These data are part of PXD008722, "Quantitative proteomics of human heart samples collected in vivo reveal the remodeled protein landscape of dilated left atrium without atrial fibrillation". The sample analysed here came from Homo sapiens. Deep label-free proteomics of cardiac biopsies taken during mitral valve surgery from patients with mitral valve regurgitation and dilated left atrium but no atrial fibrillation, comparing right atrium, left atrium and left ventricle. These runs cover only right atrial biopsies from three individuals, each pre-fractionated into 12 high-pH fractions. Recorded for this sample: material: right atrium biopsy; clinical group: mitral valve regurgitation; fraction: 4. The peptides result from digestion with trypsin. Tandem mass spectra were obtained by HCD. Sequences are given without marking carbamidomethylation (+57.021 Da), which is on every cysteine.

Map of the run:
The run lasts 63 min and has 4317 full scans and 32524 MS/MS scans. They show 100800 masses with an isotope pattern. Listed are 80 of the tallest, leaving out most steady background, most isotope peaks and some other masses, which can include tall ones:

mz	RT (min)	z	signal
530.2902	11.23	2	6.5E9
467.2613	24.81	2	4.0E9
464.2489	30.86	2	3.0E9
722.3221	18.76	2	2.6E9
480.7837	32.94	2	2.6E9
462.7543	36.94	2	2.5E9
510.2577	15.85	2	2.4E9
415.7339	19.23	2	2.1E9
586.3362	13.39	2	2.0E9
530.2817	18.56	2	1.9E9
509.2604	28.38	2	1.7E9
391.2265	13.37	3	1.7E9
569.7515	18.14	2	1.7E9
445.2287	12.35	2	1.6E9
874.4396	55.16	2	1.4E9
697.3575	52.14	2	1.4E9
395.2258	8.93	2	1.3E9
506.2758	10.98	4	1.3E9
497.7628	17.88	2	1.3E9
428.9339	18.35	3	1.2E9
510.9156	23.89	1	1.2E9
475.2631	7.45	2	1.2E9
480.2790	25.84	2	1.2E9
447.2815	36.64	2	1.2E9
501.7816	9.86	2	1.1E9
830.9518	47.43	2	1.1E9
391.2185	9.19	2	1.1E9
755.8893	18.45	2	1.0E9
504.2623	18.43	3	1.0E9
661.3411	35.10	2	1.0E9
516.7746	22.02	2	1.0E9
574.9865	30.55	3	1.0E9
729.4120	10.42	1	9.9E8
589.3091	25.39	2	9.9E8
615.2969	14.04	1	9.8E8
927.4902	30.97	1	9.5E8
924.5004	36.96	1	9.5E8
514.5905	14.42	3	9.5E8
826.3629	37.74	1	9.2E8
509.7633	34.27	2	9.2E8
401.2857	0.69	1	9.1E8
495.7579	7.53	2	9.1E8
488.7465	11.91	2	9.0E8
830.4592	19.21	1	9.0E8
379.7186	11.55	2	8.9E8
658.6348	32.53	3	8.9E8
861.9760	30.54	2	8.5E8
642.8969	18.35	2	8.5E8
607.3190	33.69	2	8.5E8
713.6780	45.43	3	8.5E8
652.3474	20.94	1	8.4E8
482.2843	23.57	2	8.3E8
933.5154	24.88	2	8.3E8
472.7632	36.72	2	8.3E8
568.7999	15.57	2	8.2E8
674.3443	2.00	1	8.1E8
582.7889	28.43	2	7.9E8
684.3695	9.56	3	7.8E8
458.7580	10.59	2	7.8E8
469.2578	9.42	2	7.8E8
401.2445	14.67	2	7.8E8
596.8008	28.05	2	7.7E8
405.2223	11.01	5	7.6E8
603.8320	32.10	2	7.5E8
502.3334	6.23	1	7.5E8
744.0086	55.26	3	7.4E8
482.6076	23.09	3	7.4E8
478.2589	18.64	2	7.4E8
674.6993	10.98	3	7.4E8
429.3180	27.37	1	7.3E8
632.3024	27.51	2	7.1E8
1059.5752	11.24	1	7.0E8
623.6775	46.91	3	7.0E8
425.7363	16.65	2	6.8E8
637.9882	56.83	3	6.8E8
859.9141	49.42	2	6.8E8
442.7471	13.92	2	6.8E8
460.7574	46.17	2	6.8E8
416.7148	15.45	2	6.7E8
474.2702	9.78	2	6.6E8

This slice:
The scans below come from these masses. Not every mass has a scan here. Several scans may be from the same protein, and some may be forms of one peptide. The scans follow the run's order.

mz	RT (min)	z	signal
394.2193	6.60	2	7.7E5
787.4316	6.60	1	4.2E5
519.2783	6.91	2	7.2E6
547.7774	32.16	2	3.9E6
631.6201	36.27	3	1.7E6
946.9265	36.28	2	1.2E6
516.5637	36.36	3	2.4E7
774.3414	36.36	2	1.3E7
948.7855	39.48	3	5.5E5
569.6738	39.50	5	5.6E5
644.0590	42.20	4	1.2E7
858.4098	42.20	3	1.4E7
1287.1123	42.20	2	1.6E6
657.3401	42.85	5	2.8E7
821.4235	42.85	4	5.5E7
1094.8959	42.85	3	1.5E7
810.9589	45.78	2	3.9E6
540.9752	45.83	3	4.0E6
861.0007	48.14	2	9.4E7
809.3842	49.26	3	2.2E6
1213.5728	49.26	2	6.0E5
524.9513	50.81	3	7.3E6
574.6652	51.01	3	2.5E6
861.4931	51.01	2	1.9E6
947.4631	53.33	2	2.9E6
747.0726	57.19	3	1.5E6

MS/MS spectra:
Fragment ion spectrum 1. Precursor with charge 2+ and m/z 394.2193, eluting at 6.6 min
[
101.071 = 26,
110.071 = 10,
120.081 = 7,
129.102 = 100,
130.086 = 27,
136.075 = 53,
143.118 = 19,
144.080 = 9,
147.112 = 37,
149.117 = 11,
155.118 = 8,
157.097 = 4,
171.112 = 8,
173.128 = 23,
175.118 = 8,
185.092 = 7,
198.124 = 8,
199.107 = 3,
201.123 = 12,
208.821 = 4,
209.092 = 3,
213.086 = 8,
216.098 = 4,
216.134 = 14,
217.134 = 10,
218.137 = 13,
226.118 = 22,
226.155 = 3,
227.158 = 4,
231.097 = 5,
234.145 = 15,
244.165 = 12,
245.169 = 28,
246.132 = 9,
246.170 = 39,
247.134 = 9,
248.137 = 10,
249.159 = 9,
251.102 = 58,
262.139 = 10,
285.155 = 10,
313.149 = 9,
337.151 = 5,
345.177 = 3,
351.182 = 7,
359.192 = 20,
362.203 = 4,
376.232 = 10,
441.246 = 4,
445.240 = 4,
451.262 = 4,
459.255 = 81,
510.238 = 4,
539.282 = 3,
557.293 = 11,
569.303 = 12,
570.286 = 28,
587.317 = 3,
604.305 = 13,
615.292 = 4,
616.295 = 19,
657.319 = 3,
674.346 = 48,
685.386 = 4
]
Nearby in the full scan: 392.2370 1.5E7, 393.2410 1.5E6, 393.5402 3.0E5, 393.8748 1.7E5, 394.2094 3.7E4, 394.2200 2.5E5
What each peak is: 147.112 is y1 +K, 234.145 is y2 +S, 362.203 is y3 +Q, 459.255 is y4 +P, 587.317 is y5 +Q, 674.346 is y6 +S, 201.123 is b2 +LS, 129.102 is y1-H2O, 130.086 is y1-NH3, 216.134 is y2-H2O, 345.177 is y3-NH3, 441.246 is y4-H2O, 569.303 is y5-H2O, 570.286 is y5-NH3, 285.155 is y5-H2O^2, 657.319 is y6-NH3, 173.128 is a2, 313.149 is internal SQP, 101.071 is imm(Q)
Suggested sequence: LSQPQSK - 0.99

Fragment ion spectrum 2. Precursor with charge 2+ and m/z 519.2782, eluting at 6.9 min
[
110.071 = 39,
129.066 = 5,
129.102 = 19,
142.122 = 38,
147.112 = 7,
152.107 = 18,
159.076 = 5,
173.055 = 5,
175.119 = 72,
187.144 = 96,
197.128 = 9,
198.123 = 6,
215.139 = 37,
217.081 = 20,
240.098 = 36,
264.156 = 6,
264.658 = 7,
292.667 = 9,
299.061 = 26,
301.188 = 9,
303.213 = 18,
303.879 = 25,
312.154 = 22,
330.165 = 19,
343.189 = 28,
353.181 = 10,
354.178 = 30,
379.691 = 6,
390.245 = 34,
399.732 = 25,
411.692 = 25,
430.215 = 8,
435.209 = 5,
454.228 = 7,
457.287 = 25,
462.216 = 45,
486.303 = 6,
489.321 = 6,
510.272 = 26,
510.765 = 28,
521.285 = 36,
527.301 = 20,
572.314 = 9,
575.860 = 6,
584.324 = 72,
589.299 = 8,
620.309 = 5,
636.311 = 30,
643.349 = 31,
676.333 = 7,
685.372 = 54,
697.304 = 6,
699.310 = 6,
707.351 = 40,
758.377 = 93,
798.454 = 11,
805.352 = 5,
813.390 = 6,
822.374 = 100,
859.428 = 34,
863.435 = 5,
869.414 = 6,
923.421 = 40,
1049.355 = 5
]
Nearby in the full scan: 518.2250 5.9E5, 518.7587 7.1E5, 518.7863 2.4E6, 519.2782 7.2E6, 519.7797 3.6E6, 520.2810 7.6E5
What each peak is: 175.119 is y1 +R, 303.213 is y2 +K, 390.245 is y3 +S, 527.301 is y4 +H, 264.156 is y4^2, 584.324 is y5 +G, 292.667 is y5^2, 685.372 is y6 +T, 343.189 is y6^2, 798.454 is y7 +L, 399.732 is y7^2, 240.098 is b2 +(pyro)-QQ, 353.181 is b3 +L, 454.228 is b4 +T, 863.435 is b8, 510.272 is parent-H2O^2, 510.765 is parent-NH3^2, 110.071 is imm(H)
Suggested sequence: (pyro)-QQLTGHSKR - 0.99

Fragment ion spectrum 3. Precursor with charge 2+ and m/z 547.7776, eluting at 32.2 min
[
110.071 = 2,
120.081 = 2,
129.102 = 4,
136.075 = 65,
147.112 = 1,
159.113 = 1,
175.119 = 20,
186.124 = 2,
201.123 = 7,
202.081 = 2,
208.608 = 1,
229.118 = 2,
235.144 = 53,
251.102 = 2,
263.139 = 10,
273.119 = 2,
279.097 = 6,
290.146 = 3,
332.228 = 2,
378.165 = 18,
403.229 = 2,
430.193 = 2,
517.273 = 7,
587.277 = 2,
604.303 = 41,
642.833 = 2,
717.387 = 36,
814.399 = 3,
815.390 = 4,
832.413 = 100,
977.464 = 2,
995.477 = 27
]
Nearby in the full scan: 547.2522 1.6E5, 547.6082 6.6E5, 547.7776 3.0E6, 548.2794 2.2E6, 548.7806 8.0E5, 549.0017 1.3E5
What each peak is: 175.119 is y1 +R, 290.146 is y2 +D, 403.229 is y3 +I, 517.273 is y4 +N, 604.303 is y5 +S, 717.387 is y6 +I, 832.413 is y7 +D, 995.477 is y8 +Y, 263.139 is b2 +VY, 378.165 is b3 +D, 273.119 is y2-NH3, 587.277 is y5-NH3, 814.399 is y7-H2O, 815.390 is y7-NH3, 977.464 is y8-H2O, 235.144 is a2, 201.123 is internal IS, 202.081 is internal SN, 229.118 is internal DI, 251.102 is internal YD-CO, 279.097 is internal YD, 430.193 is internal DISN, 136.075 is imm(Y)
Suggested sequence: VYDISNIDR - 0.99

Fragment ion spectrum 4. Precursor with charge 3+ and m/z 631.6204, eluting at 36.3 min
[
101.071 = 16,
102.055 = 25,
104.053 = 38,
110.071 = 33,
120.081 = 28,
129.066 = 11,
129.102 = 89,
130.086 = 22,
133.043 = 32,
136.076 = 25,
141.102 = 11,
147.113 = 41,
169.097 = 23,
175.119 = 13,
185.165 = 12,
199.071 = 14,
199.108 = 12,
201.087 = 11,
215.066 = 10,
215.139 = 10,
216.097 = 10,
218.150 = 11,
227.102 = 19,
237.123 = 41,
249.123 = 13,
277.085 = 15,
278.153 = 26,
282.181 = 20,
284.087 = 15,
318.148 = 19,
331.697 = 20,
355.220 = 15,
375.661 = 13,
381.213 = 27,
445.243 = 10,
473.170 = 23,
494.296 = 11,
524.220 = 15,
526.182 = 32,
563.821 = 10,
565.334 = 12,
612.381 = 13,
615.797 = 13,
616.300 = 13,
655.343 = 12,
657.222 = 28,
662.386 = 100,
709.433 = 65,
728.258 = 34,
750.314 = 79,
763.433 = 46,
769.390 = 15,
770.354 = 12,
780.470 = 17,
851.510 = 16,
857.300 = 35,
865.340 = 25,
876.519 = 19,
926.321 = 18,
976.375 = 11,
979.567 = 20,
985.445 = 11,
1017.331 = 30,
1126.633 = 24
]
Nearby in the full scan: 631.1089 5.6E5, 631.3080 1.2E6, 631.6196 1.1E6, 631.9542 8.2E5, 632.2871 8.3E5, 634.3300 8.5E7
What each peak is: 147.113 is y1 +K, 218.150 is y2 +A, 381.213 is y3 +Y, 494.296 is y4 +I, 565.334 is y5 +A, 662.386 is y6 +P, 331.697 is y6^2, 763.433 is y7 +T, 876.519 is y8 +L, 526.182 is b4, 657.222 is b5 +M, 728.258 is b6 +A, 857.300 is b7 +E, 1017.331 is b8 +C, 129.102 is y1-H2O, 130.086 is y1-NH3, 282.181 is internal PAI, 445.243 is internal PAIY, 102.055 is imm(E), 104.053 is imm(M), 110.071 is imm(H), 133.043 is imm(C(cam)), 136.076 is imm(Y)
Suggested sequence: HNNCMAECLTPAIYAK - 0.99

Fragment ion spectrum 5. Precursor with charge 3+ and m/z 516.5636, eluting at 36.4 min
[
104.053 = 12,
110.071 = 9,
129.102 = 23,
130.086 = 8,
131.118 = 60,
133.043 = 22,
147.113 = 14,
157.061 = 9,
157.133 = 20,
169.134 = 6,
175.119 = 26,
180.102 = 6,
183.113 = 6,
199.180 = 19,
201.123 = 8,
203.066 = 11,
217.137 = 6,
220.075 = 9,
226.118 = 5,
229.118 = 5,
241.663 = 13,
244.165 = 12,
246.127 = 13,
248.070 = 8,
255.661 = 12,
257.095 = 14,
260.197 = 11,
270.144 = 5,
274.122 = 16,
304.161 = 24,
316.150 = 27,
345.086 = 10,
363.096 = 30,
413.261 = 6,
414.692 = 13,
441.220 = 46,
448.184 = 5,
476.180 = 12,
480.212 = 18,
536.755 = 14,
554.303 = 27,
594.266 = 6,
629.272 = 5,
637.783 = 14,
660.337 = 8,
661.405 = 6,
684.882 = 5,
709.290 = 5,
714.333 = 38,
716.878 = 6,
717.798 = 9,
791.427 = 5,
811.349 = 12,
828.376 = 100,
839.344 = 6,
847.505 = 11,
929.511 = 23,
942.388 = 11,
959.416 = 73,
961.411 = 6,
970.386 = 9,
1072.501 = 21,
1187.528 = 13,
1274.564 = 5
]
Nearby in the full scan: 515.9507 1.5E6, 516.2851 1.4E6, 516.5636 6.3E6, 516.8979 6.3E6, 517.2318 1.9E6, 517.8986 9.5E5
What each peak is: 175.119 is y1 +R, 304.161 is y2 +E, 441.220 is y3 +H, 554.303 is y4 +L, 714.333 is y5 +C, 828.376 is y6 +N, 414.692 is y6^2, 959.416 is y7 +M, 480.212 is y7^2, 1072.501 is y8 +L, 536.755 is y8^2, 1187.528 is y9 +D, 594.266 is y9^2, 1274.564 is y10 +S, 637.783 is y10^2, 717.798 is y11^2 +C, 274.122 is b2 +LC, 476.180 is b4 +SD, 811.349 is y6-NH3, 942.388 is y7-NH3, 629.272 is y10-NH3^2, 709.290 is y11-NH3^2, 246.127 is a2, 448.184 is a4, 201.123 is internal DL-CO, 203.066 is internal SD, 220.075 is internal CS-CO, 229.118 is internal DL, 248.070 is internal CS, 316.150 is internal SDL, 345.086 is internal CSD-H2O, 363.096 is internal CSD, 104.053 is imm(M), 110.071 is imm(H), 133.043 is imm(C(cam))
Suggested sequence: LCSDLMNCLHER - 0.99

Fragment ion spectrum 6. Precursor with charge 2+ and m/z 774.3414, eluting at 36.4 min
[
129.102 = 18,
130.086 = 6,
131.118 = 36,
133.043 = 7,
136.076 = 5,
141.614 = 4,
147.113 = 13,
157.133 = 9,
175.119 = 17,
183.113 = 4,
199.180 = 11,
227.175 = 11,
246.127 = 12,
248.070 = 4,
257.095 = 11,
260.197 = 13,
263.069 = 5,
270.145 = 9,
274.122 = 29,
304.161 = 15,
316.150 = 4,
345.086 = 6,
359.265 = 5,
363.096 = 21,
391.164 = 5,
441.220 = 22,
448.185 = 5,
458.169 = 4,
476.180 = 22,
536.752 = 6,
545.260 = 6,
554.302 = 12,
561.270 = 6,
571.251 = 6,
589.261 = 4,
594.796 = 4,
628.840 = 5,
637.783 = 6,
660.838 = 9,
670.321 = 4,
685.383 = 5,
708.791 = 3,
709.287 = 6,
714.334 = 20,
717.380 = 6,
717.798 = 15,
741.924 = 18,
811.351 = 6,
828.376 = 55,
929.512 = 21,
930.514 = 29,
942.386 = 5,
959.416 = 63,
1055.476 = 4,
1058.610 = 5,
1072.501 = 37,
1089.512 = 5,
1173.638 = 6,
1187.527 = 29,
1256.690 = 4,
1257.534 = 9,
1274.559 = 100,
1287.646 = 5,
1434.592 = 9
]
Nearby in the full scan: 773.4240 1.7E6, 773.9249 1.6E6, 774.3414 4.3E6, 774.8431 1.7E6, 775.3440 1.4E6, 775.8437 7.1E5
Same neutral mass as scan 5, at another charge and at about the same time. The peaks in common include that scan's y6, y7, y8, y8^2, y9, y10, y10^2 and y11^2.
What each peak is: 175.119 is y1 +R, 304.161 is y2 +E, 441.220 is y3 +H, 554.302 is y4 +L, 714.334 is y5 +C, 828.376 is y6 +N, 959.416 is y7 +M, 1072.501 is y8 +L, 536.752 is y8^2, 1187.527 is y9 +D, 1274.559 is y10 +S, 637.783 is y10^2, 1434.592 is y11 +C, 717.798 is y11^2, 274.122 is b2 +LC, 476.180 is b4 +SD, 589.261 is b5 +L, 811.351 is y6-NH3, 942.386 is y7-NH3, 1055.476 is y8-NH3, 1257.534 is y10-NH3, 708.791 is y11-H2O^2, 709.287 is y11-NH3^2, 458.169 is b4-H2O, 571.251 is b5-H2O, 246.127 is a2, 448.185 is a4, 561.270 is a5, 248.070 is internal CS, 316.150 is internal SDL, 345.086 is internal CSD-H2O, 363.096 is internal CSD, 133.043 is imm(C(cam))
Suggested sequence: LCSDLMNCLHER - 0.99

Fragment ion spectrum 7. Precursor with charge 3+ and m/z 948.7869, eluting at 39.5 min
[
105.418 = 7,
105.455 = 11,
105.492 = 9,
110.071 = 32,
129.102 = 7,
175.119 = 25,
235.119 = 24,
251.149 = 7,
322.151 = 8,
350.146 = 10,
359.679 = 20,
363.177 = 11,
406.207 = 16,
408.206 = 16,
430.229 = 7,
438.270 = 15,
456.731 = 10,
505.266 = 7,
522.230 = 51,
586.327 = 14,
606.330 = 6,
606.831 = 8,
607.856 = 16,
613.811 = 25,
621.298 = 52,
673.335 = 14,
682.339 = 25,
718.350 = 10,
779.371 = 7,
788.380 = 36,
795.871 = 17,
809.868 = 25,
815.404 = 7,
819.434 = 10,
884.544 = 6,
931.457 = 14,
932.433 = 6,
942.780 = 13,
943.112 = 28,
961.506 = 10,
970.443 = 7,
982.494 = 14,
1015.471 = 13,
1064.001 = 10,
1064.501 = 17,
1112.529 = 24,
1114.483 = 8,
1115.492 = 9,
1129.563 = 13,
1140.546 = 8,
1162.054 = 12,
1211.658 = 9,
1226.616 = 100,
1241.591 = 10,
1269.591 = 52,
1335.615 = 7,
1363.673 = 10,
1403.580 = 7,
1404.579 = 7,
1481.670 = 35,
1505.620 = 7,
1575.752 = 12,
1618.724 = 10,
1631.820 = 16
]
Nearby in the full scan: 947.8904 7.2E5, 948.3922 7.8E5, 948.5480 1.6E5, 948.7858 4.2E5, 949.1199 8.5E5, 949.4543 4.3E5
What each peak is: 175.119 is y1 +R, 819.434 is y7, 982.494 is y8 +Y, 1129.563 is y9 +F, 1226.616 is y10 +P, 613.811 is y10^2, 1363.673 is y11 +H, 682.339 is y11^2, 1575.752 is y13 +PD, 788.380 is y13^2, 1015.471 is y17^2, 1064.001 is y18^2 +P, 1112.529 is y19^2 +P, 1162.054 is y20^2 +V, 522.230 is b4, 621.298 is b5 +V, 718.350 is b6 +P, 359.679 is b6^2, 815.404 is b7 +P, 408.206 is b7^2, 456.731 is b8^2 +P, 1140.546 is b10 +PM, 1269.591 is b11 +E, 1481.670 is b13 +PD, 1618.724 is b14 +H, 809.868 is b14^2, 1335.615 is b23^2, 673.335 is y11-H2O^2, 779.371 is y13-H2O^2, 1241.591 is a11, 942.780 is parent-H2O^3, 943.112 is parent-NH3^3, 235.119 is internal HP, 350.146 is internal PDH, 110.071 is imm(H), 1064.501 is y18^2+i
Suggested sequence: RSYDVPPPPMEPDHPFYSNISKDR - 0.99

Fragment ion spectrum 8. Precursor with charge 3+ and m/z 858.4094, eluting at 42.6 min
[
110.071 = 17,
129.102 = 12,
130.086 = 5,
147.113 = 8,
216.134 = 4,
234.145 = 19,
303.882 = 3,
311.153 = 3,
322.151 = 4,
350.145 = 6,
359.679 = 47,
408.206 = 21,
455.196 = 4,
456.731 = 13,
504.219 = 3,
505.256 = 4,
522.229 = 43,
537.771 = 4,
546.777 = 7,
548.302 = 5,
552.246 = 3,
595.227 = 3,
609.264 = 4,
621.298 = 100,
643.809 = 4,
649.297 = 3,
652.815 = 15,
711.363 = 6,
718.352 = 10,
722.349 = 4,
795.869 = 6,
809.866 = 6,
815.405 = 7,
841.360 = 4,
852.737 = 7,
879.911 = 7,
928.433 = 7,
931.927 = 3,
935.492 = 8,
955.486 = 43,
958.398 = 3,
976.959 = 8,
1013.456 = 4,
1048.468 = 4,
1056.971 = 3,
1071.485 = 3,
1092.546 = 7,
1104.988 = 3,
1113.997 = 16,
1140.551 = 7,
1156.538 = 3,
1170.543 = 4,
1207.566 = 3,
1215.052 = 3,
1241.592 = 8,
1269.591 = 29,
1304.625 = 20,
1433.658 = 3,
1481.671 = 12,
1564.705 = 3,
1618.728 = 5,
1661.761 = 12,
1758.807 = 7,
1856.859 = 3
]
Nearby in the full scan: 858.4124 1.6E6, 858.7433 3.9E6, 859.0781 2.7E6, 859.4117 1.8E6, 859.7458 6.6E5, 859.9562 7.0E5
Against scan 7, this peptide measures about 271.13 Da lighter. The peaks in common include scan 7's b7, b7^2, b8^2, b10, b11, b13, b14 and b14^2. Moved by the same mass, divided by the ion's charge: that scan's y7 to 548.302 (y5 here), y8 to 711.363 (y6 here), y10 to 955.486 (y8 here), y11 to 1092.546 (y9 here), y11^2 to 546.777 (y9^2 here).
What each peak is: 147.113 is y1 +K, 234.145 is y2 +S, 548.302 is y5 +SNI, 711.363 is y6 +Y, 955.486 is y8 +PF, 1092.546 is y9 +H, 546.777 is y9^2, 1207.566 is y10 +D, 1304.625 is y11 +P, 652.815 is y11^2, 1433.658 is y12 +E, 1564.705 is y13 +M, 1661.761 is y14 +P, 1758.807 is y15 +P, 879.911 is y15^2, 928.433 is y16^2 +P, 976.959 is y17^2 +P, 522.229 is b4, 621.298 is b5 +V, 311.153 is b5^2, 718.352 is b6 +P, 359.679 is b6^2, 815.405 is b7 +P, 408.206 is b7^2, 456.731 is b8^2 +P, 505.256 is b9^2 +P, 1140.551 is b10 +M, 1269.591 is b11 +E, 1481.671 is b13 +PD, 1618.728 is b14 +H, 809.866 is b14^2, 931.927 is b16^2 +PF, 1013.456 is b17^2 +Y, 1056.971 is b18^2 +S, 1113.997 is b19^2 +N, 1170.543 is b20^2 +I, 129.102 is y1-H2O, 130.086 is y1-NH3, 216.134 is y2-H2O, 537.771 is y9-H2O^2, 643.809 is y11-H2O^2, 1156.538 is y20-H2O^2, 504.219 is b4-H2O, 1048.468 is b18-NH3^2, 1104.988 is b19-H2O^2, 1241.592 is a11, 852.737 is parent-NH3^3, 350.145 is internal PDH, 455.196 is internal PPME, 552.246 is internal PPPME, 609.264 is internal PFYSN, 649.297 is internal PPPPME, 722.349 is internal PFYSNI, 110.071 is imm(H)
Suggested sequence: RSYDVPPPPMEPDHPFYSNISK - 0.99

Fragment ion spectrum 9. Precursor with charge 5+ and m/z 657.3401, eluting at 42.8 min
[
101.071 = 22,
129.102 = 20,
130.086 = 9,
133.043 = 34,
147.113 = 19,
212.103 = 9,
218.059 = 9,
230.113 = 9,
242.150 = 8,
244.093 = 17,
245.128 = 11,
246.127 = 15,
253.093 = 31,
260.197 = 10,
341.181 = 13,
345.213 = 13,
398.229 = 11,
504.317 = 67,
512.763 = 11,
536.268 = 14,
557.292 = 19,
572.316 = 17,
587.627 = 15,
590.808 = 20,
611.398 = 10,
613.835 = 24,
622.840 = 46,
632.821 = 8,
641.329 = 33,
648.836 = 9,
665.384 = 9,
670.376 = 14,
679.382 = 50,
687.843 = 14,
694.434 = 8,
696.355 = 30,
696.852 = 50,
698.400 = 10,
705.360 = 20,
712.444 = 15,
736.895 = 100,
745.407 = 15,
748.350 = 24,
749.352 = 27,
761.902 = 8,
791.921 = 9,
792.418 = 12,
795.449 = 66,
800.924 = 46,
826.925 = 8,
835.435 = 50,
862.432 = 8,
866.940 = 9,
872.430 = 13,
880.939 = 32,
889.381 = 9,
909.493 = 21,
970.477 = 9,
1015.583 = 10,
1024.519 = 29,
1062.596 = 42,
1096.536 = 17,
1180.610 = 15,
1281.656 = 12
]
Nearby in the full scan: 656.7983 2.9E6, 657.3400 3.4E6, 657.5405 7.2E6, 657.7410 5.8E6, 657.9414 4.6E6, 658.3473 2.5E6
What each peak is: 147.113 is y1 +K, 260.197 is y2 +I, 504.317 is y4 +PF, 698.400 is y6 +GH, 795.449 is y7 +P, 398.229 is y7^2, 909.493 is y8 +N, 1024.519 is y9 +D, 512.763 is y9^2, 1180.610 is y11 +GV, 590.808 is y11^2, 1281.656 is y12 +T, 641.329 is y12^2, 705.360 is y13^2 +Q, 761.902 is y14^2 +I, 611.398 is b5, 712.444 is b6 +T, 572.316 is b10^2, 622.840 is b11^2 +T, 679.382 is b12^2 +L, 736.895 is b13^2 +D, 800.924 is b14^2 +Q, 880.939 is b15^2 +C, 587.627 is b15^3, 862.432 is b23^3, 129.102 is y1-H2O, 130.086 is y1-NH3, 632.821 is y12-NH3^2, 696.355 is y13-H2O^2, 696.852 is y13-NH3^2, 694.434 is b6-H2O, 613.835 is b11-H2O^2, 670.376 is b12-H2O^2, 791.921 is b14-H2O^2, 792.418 is b14-NH3^2, 872.430 is b15-NH3^2, 212.103 is internal PN, 230.113 is internal QT, 242.150 is internal IQ, 244.093 is internal DQ, 245.128 is internal PF, 101.071 is imm(Q), 133.043 is imm(C(cam))
Suggested sequence: LRNKVTPNGYTLDQCIQTGVDNPGHPFIK - 0.99

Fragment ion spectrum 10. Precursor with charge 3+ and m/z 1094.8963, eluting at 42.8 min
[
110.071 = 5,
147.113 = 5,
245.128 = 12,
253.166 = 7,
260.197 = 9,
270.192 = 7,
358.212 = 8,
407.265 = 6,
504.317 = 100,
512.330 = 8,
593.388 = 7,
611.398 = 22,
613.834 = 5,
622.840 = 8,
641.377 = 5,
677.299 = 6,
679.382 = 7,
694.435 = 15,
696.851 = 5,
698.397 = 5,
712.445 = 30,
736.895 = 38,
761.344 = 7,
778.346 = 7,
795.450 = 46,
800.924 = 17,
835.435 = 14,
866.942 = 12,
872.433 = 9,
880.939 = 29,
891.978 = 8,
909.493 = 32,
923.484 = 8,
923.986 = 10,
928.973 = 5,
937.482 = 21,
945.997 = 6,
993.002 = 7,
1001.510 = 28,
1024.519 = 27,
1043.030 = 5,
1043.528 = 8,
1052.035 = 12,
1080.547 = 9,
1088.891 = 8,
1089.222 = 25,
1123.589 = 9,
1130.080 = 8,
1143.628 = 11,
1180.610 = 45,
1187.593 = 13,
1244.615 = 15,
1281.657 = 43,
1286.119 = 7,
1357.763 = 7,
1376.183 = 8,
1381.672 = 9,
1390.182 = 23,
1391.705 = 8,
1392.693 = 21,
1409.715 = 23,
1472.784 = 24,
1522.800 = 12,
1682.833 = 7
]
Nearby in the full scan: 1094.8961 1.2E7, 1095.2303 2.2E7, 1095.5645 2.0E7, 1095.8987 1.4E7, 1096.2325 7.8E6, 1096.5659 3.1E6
The same neutral mass as scan 9, at another charge and at about the same time. The peaks in common include that scan's y2, y4, y6, y7, y8, y9, y11 and y12.
What each peak is: 147.113 is y1 +K, 260.197 is y2 +I, 407.265 is y3 +F, 504.317 is y4 +P, 641.377 is y5 +H, 698.397 is y6 +G, 795.450 is y7 +P, 909.493 is y8 +N, 1024.519 is y9 +D, 1123.589 is y10 +V, 1180.610 is y11 +G, 1281.657 is y12 +T, 1409.715 is y13 +Q, 1522.800 is y14 +I, 1682.833 is y15 +C, 1286.119 is y23^2, 270.192 is b2 +LR, 512.330 is b4 +NK, 611.398 is b5 +V, 712.445 is b6 +T, 1143.628 is b10, 622.840 is b11^2 +T, 1357.763 is b12 +L, 679.382 is b12^2, 1472.784 is b13 +D, 736.895 is b13^2, 800.924 is b14^2 +Q, 880.939 is b15^2 +C, 937.482 is b16^2 +I, 1001.510 is b17^2 +Q, 1052.035 is b18^2 +T, 1080.547 is b19^2 +G, 1130.080 is b20^2 +V, 1187.593 is b21^2 +D, 1244.615 is b22^2 +N, 1390.182 is b25^2 +PGH, 1391.705 is y13-H2O, 1392.693 is y13-NH3, 696.851 is y13-NH3^2, 253.166 is b2-NH3, 593.388 is b5-H2O, 694.435 is b6-H2O, 613.834 is b11-H2O^2, 872.433 is b15-NH3^2, 928.973 is b16-NH3^2, 993.002 is b17-NH3^2, 1043.030 is b18-H2O^2, 1043.528 is b18-NH3^2, 1381.672 is b25-NH3^2, 1088.891 is parent-H2O^3, 1089.222 is parent-NH3^3, 245.128 is internal PF, 358.212 is internal PFI, 110.071 is imm(H)
Suggested sequence: LRNKVTPNGYTLDQCIQTGVDNPGHPFIK - 0.99

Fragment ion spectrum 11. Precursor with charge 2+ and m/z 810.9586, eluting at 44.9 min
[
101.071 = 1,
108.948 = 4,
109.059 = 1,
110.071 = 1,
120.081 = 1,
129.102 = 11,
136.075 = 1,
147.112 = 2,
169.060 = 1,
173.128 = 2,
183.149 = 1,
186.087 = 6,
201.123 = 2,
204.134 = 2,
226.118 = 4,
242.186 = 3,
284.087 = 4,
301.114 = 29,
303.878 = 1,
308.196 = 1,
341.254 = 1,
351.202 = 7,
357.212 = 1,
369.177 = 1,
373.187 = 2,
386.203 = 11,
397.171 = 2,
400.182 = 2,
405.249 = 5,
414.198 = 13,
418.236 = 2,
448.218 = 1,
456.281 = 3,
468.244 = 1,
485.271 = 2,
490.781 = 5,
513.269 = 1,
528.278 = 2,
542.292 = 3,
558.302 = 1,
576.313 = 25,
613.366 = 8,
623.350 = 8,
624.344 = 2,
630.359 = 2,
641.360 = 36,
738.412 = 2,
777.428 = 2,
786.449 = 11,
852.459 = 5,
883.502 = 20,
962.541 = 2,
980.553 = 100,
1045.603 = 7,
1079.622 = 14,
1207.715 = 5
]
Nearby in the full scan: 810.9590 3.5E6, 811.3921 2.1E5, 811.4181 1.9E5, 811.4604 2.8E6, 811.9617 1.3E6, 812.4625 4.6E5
What each peak is: 147.112 is y1 +K, 204.134 is y2 +G, 351.202 is y3 +F, 576.313 is y5 +PQ, 786.449 is y7 +PL, 883.502 is y8 +P, 980.553 is y9 +P, 490.781 is y9^2, 1079.622 is y10 +V, 1207.715 is y11 +K, 186.087 is b2 +GQ, 301.114 is b3 +D, 414.198 is b4 +I, 542.292 is b5 +K, 641.360 is b6 +V, 738.412 is b7 +P, 418.236 is b8^2 +P, 1045.603 is b10 +PL, 129.102 is y1-H2O, 169.060 is b2-NH3, 284.087 is b3-NH3, 397.171 is b4-NH3, 623.350 is b6-H2O, 386.203 is a4, 613.366 is a6, 226.118 is internal PQ, 242.186 is internal IK, 308.196 is internal PPL, 341.254 is internal IKV, 357.212 is internal DIK, 373.187 is internal PQF, 405.249 is internal PPPL, 456.281 is internal DIKV, 485.271 is internal QDIK, 630.359 is internal PPPLPQ, 101.071 is imm(Q), 120.081 is imm(F)
Suggested sequence: GQDIKVPPPLPQFGK - 0.99

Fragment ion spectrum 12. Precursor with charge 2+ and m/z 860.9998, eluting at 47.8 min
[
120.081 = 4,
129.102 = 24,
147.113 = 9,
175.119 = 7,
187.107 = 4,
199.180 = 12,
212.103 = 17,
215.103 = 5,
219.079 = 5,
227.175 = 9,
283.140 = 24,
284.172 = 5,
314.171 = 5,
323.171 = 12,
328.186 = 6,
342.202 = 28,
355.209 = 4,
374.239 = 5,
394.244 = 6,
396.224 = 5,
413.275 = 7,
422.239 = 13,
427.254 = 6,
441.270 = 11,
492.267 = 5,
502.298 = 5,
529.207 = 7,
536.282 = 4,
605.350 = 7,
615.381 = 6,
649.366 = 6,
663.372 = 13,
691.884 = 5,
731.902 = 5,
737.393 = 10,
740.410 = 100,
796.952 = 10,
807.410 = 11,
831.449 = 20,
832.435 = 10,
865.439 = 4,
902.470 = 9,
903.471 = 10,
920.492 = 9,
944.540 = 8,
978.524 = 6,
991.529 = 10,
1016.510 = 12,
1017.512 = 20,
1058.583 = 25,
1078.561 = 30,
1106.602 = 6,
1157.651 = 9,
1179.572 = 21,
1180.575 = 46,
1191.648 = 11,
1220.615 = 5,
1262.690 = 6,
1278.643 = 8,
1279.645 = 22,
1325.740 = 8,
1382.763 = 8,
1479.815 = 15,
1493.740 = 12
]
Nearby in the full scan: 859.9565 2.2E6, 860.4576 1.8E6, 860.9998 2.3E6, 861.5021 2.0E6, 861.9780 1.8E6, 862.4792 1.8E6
What each peak is: 147.113 is y1 +K, 374.239 is y3 +NI, 502.298 is y4 +Q, 615.381 is y5 +I, 831.449 is y7 +SE, 944.540 is y8 +L, 1058.583 is y9 +N, 1157.651 is y10 +V, 1325.740 is y12 +PA, 663.372 is y12^2, 1382.763 is y13 +G, 691.884 is y13^2, 1479.815 is y14 +P, 740.410 is y14^2, 796.952 is y15^2 +L, 129.102 is y1-H2O, 731.902 is y14-NH3^2, 323.171 is internal PGPA, 422.239 is internal PGPAV, 536.282 is internal PGPAVN
Suggested sequence: KLPGPAVNLSEIQNIK - 0.99

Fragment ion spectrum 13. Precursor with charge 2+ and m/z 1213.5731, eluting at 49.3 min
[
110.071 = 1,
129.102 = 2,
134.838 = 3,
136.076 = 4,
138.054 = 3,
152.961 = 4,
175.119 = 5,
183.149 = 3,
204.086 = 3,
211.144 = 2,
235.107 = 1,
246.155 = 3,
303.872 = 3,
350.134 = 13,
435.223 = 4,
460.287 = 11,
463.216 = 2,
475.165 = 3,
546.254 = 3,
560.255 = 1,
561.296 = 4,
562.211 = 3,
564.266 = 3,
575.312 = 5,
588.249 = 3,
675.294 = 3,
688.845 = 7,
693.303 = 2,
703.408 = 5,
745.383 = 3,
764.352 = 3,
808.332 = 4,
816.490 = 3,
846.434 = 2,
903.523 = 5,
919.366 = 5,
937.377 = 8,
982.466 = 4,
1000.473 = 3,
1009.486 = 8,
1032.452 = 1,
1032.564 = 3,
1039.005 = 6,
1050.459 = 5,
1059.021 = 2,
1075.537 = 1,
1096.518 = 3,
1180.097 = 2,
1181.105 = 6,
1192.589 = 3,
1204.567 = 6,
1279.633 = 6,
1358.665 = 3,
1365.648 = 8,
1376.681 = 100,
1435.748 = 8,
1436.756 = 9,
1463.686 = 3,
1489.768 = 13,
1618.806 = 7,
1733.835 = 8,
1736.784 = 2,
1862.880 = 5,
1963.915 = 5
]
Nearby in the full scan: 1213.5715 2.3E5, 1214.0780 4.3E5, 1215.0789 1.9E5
What each peak is: 175.119 is y1 +R, 246.155 is y2 +A, 460.287 is y4 +TI, 575.312 is y5 +D, 703.408 is y6 +K, 816.490 is y7 +L, 903.523 is y8 +S, 1032.564 is y9 +E, 1192.589 is y10 +C, 1279.633 is y11 +S, 1376.681 is y12 +P, 688.845 is y12^2, 1489.768 is y13 +L, 745.383 is y13^2, 1618.806 is y14 +Q(deam), 1733.835 is y15 +D, 1862.880 is y16 +E, 1963.915 is y17 +T, 982.466 is y17^2, 1039.005 is y18^2 +L, 1096.518 is y19^2 +D, 235.107 is b2 +YA, 350.134 is b3 +D, 463.216 is b4 +L, 564.266 is b5 +T, 693.303 is b6 +E, 808.332 is b7 +D, 937.377 is b8 +Q(deam), 1050.459 is b9 +L, 1358.665 is y12-H2O, 546.254 is b5-H2O, 675.294 is b6-H2O, 919.366 is b8-H2O, 1032.452 is b9-H2O, 435.223 is a4, 1204.567 is parent-H2O^2, 183.149 is internal LP-CO, 211.144 is internal LP, 475.165 is internal TEDQ(deam), 136.076 is imm(Y)
Suggested sequence: YADLTEDQ(deam)LPSCESLKDTIAR - 0.99

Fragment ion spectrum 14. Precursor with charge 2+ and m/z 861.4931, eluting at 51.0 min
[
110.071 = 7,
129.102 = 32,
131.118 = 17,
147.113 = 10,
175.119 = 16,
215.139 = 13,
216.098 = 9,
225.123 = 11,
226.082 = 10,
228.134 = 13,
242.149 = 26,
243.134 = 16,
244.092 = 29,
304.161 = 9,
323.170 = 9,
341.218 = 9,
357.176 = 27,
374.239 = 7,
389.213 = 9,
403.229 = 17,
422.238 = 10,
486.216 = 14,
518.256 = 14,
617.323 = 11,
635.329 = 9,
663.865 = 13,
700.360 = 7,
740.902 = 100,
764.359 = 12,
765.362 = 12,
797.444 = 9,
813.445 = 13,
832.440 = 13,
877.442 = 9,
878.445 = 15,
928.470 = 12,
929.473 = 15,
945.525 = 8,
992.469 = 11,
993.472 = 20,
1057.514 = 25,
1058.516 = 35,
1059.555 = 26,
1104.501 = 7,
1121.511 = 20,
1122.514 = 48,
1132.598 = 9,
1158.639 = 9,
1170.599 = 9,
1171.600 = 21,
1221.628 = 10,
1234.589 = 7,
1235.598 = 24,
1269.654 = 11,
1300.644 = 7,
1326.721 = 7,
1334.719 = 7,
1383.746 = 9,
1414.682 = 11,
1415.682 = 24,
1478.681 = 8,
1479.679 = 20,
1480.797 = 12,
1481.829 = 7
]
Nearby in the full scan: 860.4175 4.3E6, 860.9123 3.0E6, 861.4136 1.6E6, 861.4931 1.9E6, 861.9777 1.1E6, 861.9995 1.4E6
Against scan 12, this peptide measures about 0.99 Da heavier. The peaks in common include that scan's y1 and y3. Moved by the same mass, divided by the ion's charge: scan 12's y7 to 832.440, y8 to 945.525, y10 to 1158.639, y12 to 1326.721, y12^2 to 663.865.
What each peak is: 147.113 is y1 +K, 374.239 is y3 +NI, 832.440 is y7, 945.525 is y8 +L, 1158.639 is y10 +VN, 1326.721 is y12 +PA, 663.865 is y12^2, 1383.746 is y13 +G, 1480.797 is y14 +P, 740.902 is y14^2, 797.444 is y15^2 +L, 129.102 is y1-H2O, 323.170 is internal PGPA, 357.176 is internal IQ(deam)N, 422.238 is internal PGPAV, 486.216 is internal EIQ(deam)N
Suggested sequence: KLPGPAVNLSEIQ(deam)NIK - 0.95

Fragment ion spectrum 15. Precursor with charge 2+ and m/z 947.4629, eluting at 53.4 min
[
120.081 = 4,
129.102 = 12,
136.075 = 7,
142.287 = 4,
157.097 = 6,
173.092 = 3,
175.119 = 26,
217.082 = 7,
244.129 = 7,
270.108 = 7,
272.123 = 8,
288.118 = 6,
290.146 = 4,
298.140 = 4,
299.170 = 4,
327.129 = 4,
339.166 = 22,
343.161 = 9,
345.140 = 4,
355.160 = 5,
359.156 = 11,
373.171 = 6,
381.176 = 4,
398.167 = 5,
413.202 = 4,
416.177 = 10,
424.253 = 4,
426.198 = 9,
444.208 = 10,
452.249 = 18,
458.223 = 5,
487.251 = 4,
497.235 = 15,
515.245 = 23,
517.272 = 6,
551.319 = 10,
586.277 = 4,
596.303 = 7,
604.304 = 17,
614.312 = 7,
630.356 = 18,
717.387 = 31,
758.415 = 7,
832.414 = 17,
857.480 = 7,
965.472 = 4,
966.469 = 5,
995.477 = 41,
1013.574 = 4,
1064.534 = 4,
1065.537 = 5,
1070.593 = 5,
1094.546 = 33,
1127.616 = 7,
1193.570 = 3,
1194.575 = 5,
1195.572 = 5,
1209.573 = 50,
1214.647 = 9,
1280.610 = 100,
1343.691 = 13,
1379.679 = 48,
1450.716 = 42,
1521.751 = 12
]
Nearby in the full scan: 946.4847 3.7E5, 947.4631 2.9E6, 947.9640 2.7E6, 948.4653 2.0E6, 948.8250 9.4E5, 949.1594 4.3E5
Against scan 3, the neutral mass is about 799.37 Da heavier. The peaks in common include scan 3's y1, y2, y4, y5, y6, y7 and y8.
What each peak is: 175.119 is y1 +R, 290.146 is y2 +D, 517.272 is y4 +NI, 604.304 is y5 +S, 717.387 is y6 +I, 832.414 is y7 +D, 995.477 is y8 +Y, 1094.546 is y9 +V, 1209.573 is y10 +D, 1280.610 is y11 +A, 1379.679 is y12 +V, 1450.716 is y13 +A, 1521.751 is y14 +A, 157.097 is b2 +GV, 272.123 is b3 +D, 373.171 is b4 +T, 444.208 is b5 +A, 515.245 is b6 +A, 614.312 is b7 +V, 355.160 is b4-H2O, 426.198 is b5-H2O, 497.235 is b6-H2O, 596.303 is b7-H2O, 129.102 is a2, 244.129 is a3, 487.251 is a6, 173.092 is internal TA, 217.082 is internal DT, 270.108 is internal DTA-H2O, 288.118 is internal DTA, 343.161 is internal NID, 359.156 is internal DTAA, 136.075 is imm(Y)
Suggested sequence: GVDTAAVADVYDISNIDR - 0.99

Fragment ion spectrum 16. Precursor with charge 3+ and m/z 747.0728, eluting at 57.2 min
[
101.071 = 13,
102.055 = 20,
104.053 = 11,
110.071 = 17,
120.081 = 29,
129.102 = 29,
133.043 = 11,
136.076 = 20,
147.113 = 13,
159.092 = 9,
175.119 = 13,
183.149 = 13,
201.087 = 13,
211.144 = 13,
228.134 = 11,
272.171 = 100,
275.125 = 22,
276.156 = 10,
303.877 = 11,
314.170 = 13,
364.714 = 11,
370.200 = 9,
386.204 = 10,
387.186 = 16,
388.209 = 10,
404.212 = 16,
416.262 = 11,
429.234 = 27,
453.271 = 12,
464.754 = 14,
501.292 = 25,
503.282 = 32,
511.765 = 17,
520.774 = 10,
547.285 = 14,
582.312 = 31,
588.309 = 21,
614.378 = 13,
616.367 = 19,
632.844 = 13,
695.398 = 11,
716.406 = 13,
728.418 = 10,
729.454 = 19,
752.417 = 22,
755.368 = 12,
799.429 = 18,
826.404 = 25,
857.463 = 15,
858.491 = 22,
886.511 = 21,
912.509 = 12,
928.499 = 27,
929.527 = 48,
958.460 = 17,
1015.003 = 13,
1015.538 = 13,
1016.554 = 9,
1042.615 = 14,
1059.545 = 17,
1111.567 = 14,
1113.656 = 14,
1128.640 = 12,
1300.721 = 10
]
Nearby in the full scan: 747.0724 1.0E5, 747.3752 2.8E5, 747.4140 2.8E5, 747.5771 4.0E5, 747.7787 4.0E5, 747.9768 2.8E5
What each peak is: 175.119 is y1 +R, 416.262 is y4 +LAG, 588.309 is y6 +GD, 716.406 is y7 +K, 886.511 is y9 +GL, 1128.640 is y11 +LE, 1300.721 is y13 +TA, 755.368 is b6, 826.404 is b7 +A, 520.774 is b9^2 +IT, 1111.567 is b10 +A, 511.765 is b9-H2O^2, 547.285 is b10-H2O^2, 102.055 is imm(E)
Suggested sequence: (fo)-REVENVAITALEGLKGDLAGR - 0.75 or something else - 0.25

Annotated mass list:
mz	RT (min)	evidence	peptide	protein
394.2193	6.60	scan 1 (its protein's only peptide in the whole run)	LSQPQSK	NKIRAS1 (rests on one peptide)
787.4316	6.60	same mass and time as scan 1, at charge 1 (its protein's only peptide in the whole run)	LSQPQSK	NKIRAS1 (rests on one peptide)
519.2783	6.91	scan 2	(pyro)-QQLTGHSKR	TLN1
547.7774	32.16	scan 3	VYDISNIDR	CKMT2
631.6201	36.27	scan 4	HNNCMAECLTPAIYAK	CKMT2
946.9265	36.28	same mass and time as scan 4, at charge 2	HNNCMAECLTPAIYAK	CKMT2
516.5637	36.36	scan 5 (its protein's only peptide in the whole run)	LCSDLMNCLHER	PACSIN2 (rests on one peptide)
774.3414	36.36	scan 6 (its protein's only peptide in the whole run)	LCSDLMNCLHER	PACSIN2 (rests on one peptide)
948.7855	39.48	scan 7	RSYDVPPPPMEPDHPFYSNISKDR	PGAM1 (or a close relative)
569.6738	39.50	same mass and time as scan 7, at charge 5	RSYDVPPPPMEPDHPFYSNISKDR	PGAM1 (or a close relative)
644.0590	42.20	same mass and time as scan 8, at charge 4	RSYDVPPPPMEPDHPFYSNISK	PGAM1 (or a close relative)
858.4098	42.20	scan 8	RSYDVPPPPMEPDHPFYSNISK	PGAM1 (or a close relative)
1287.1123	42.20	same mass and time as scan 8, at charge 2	RSYDVPPPPMEPDHPFYSNISK	PGAM1 (or a close relative)
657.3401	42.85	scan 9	LRNKVTPNGYTLDQCIQTGVDNPGHPFIK	CKMT2
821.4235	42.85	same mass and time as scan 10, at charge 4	LRNKVTPNGYTLDQCIQTGVDNPGHPFIK	CKMT2
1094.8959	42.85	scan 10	LRNKVTPNGYTLDQCIQTGVDNPGHPFIK	CKMT2
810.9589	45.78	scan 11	GQDIKVPPPLPQFGK	CKMT2
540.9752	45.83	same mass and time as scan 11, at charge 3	GQDIKVPPPLPQFGK	CKMT2
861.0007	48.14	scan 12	KLPGPAVNLSEIQNIK	SMPX
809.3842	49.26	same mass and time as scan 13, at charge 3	YADLTEDQ(deam)LPSCESLKDTIAR	PGAM1
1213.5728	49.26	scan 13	YADLTEDQ(deam)LPSCESLKDTIAR	PGAM1
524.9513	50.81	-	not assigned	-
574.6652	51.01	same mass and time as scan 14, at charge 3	KLPGPAVNLSEIQ(deam)NIK	SMPX
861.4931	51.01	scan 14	KLPGPAVNLSEIQ(deam)NIK	SMPX
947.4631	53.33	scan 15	GVDTAAVADVYDISNIDR	CKMT2
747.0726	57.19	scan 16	(fo)-REVENVAITALEGLKGDLAGR (uncertain)	CKMT2, if the peptide is right

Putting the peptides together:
- Scans 3, 4, 9, 10, 11 and 15: 5 peptides of Creatine kinase S-type, mitochondrial (CKMT2, P17540). These scans cover residues 60-104, 358-375 and 404-418 of its 419 residues. Scan 16 may belong here too.
- Scans 7, 8 and 13: 3 peptides of Phosphoglycerate mutase 1 (PGAM1, P18669). These scans cover residues 117-140 and 142-162 of its 254 residues. 2 of the peptides could also come from a close relative.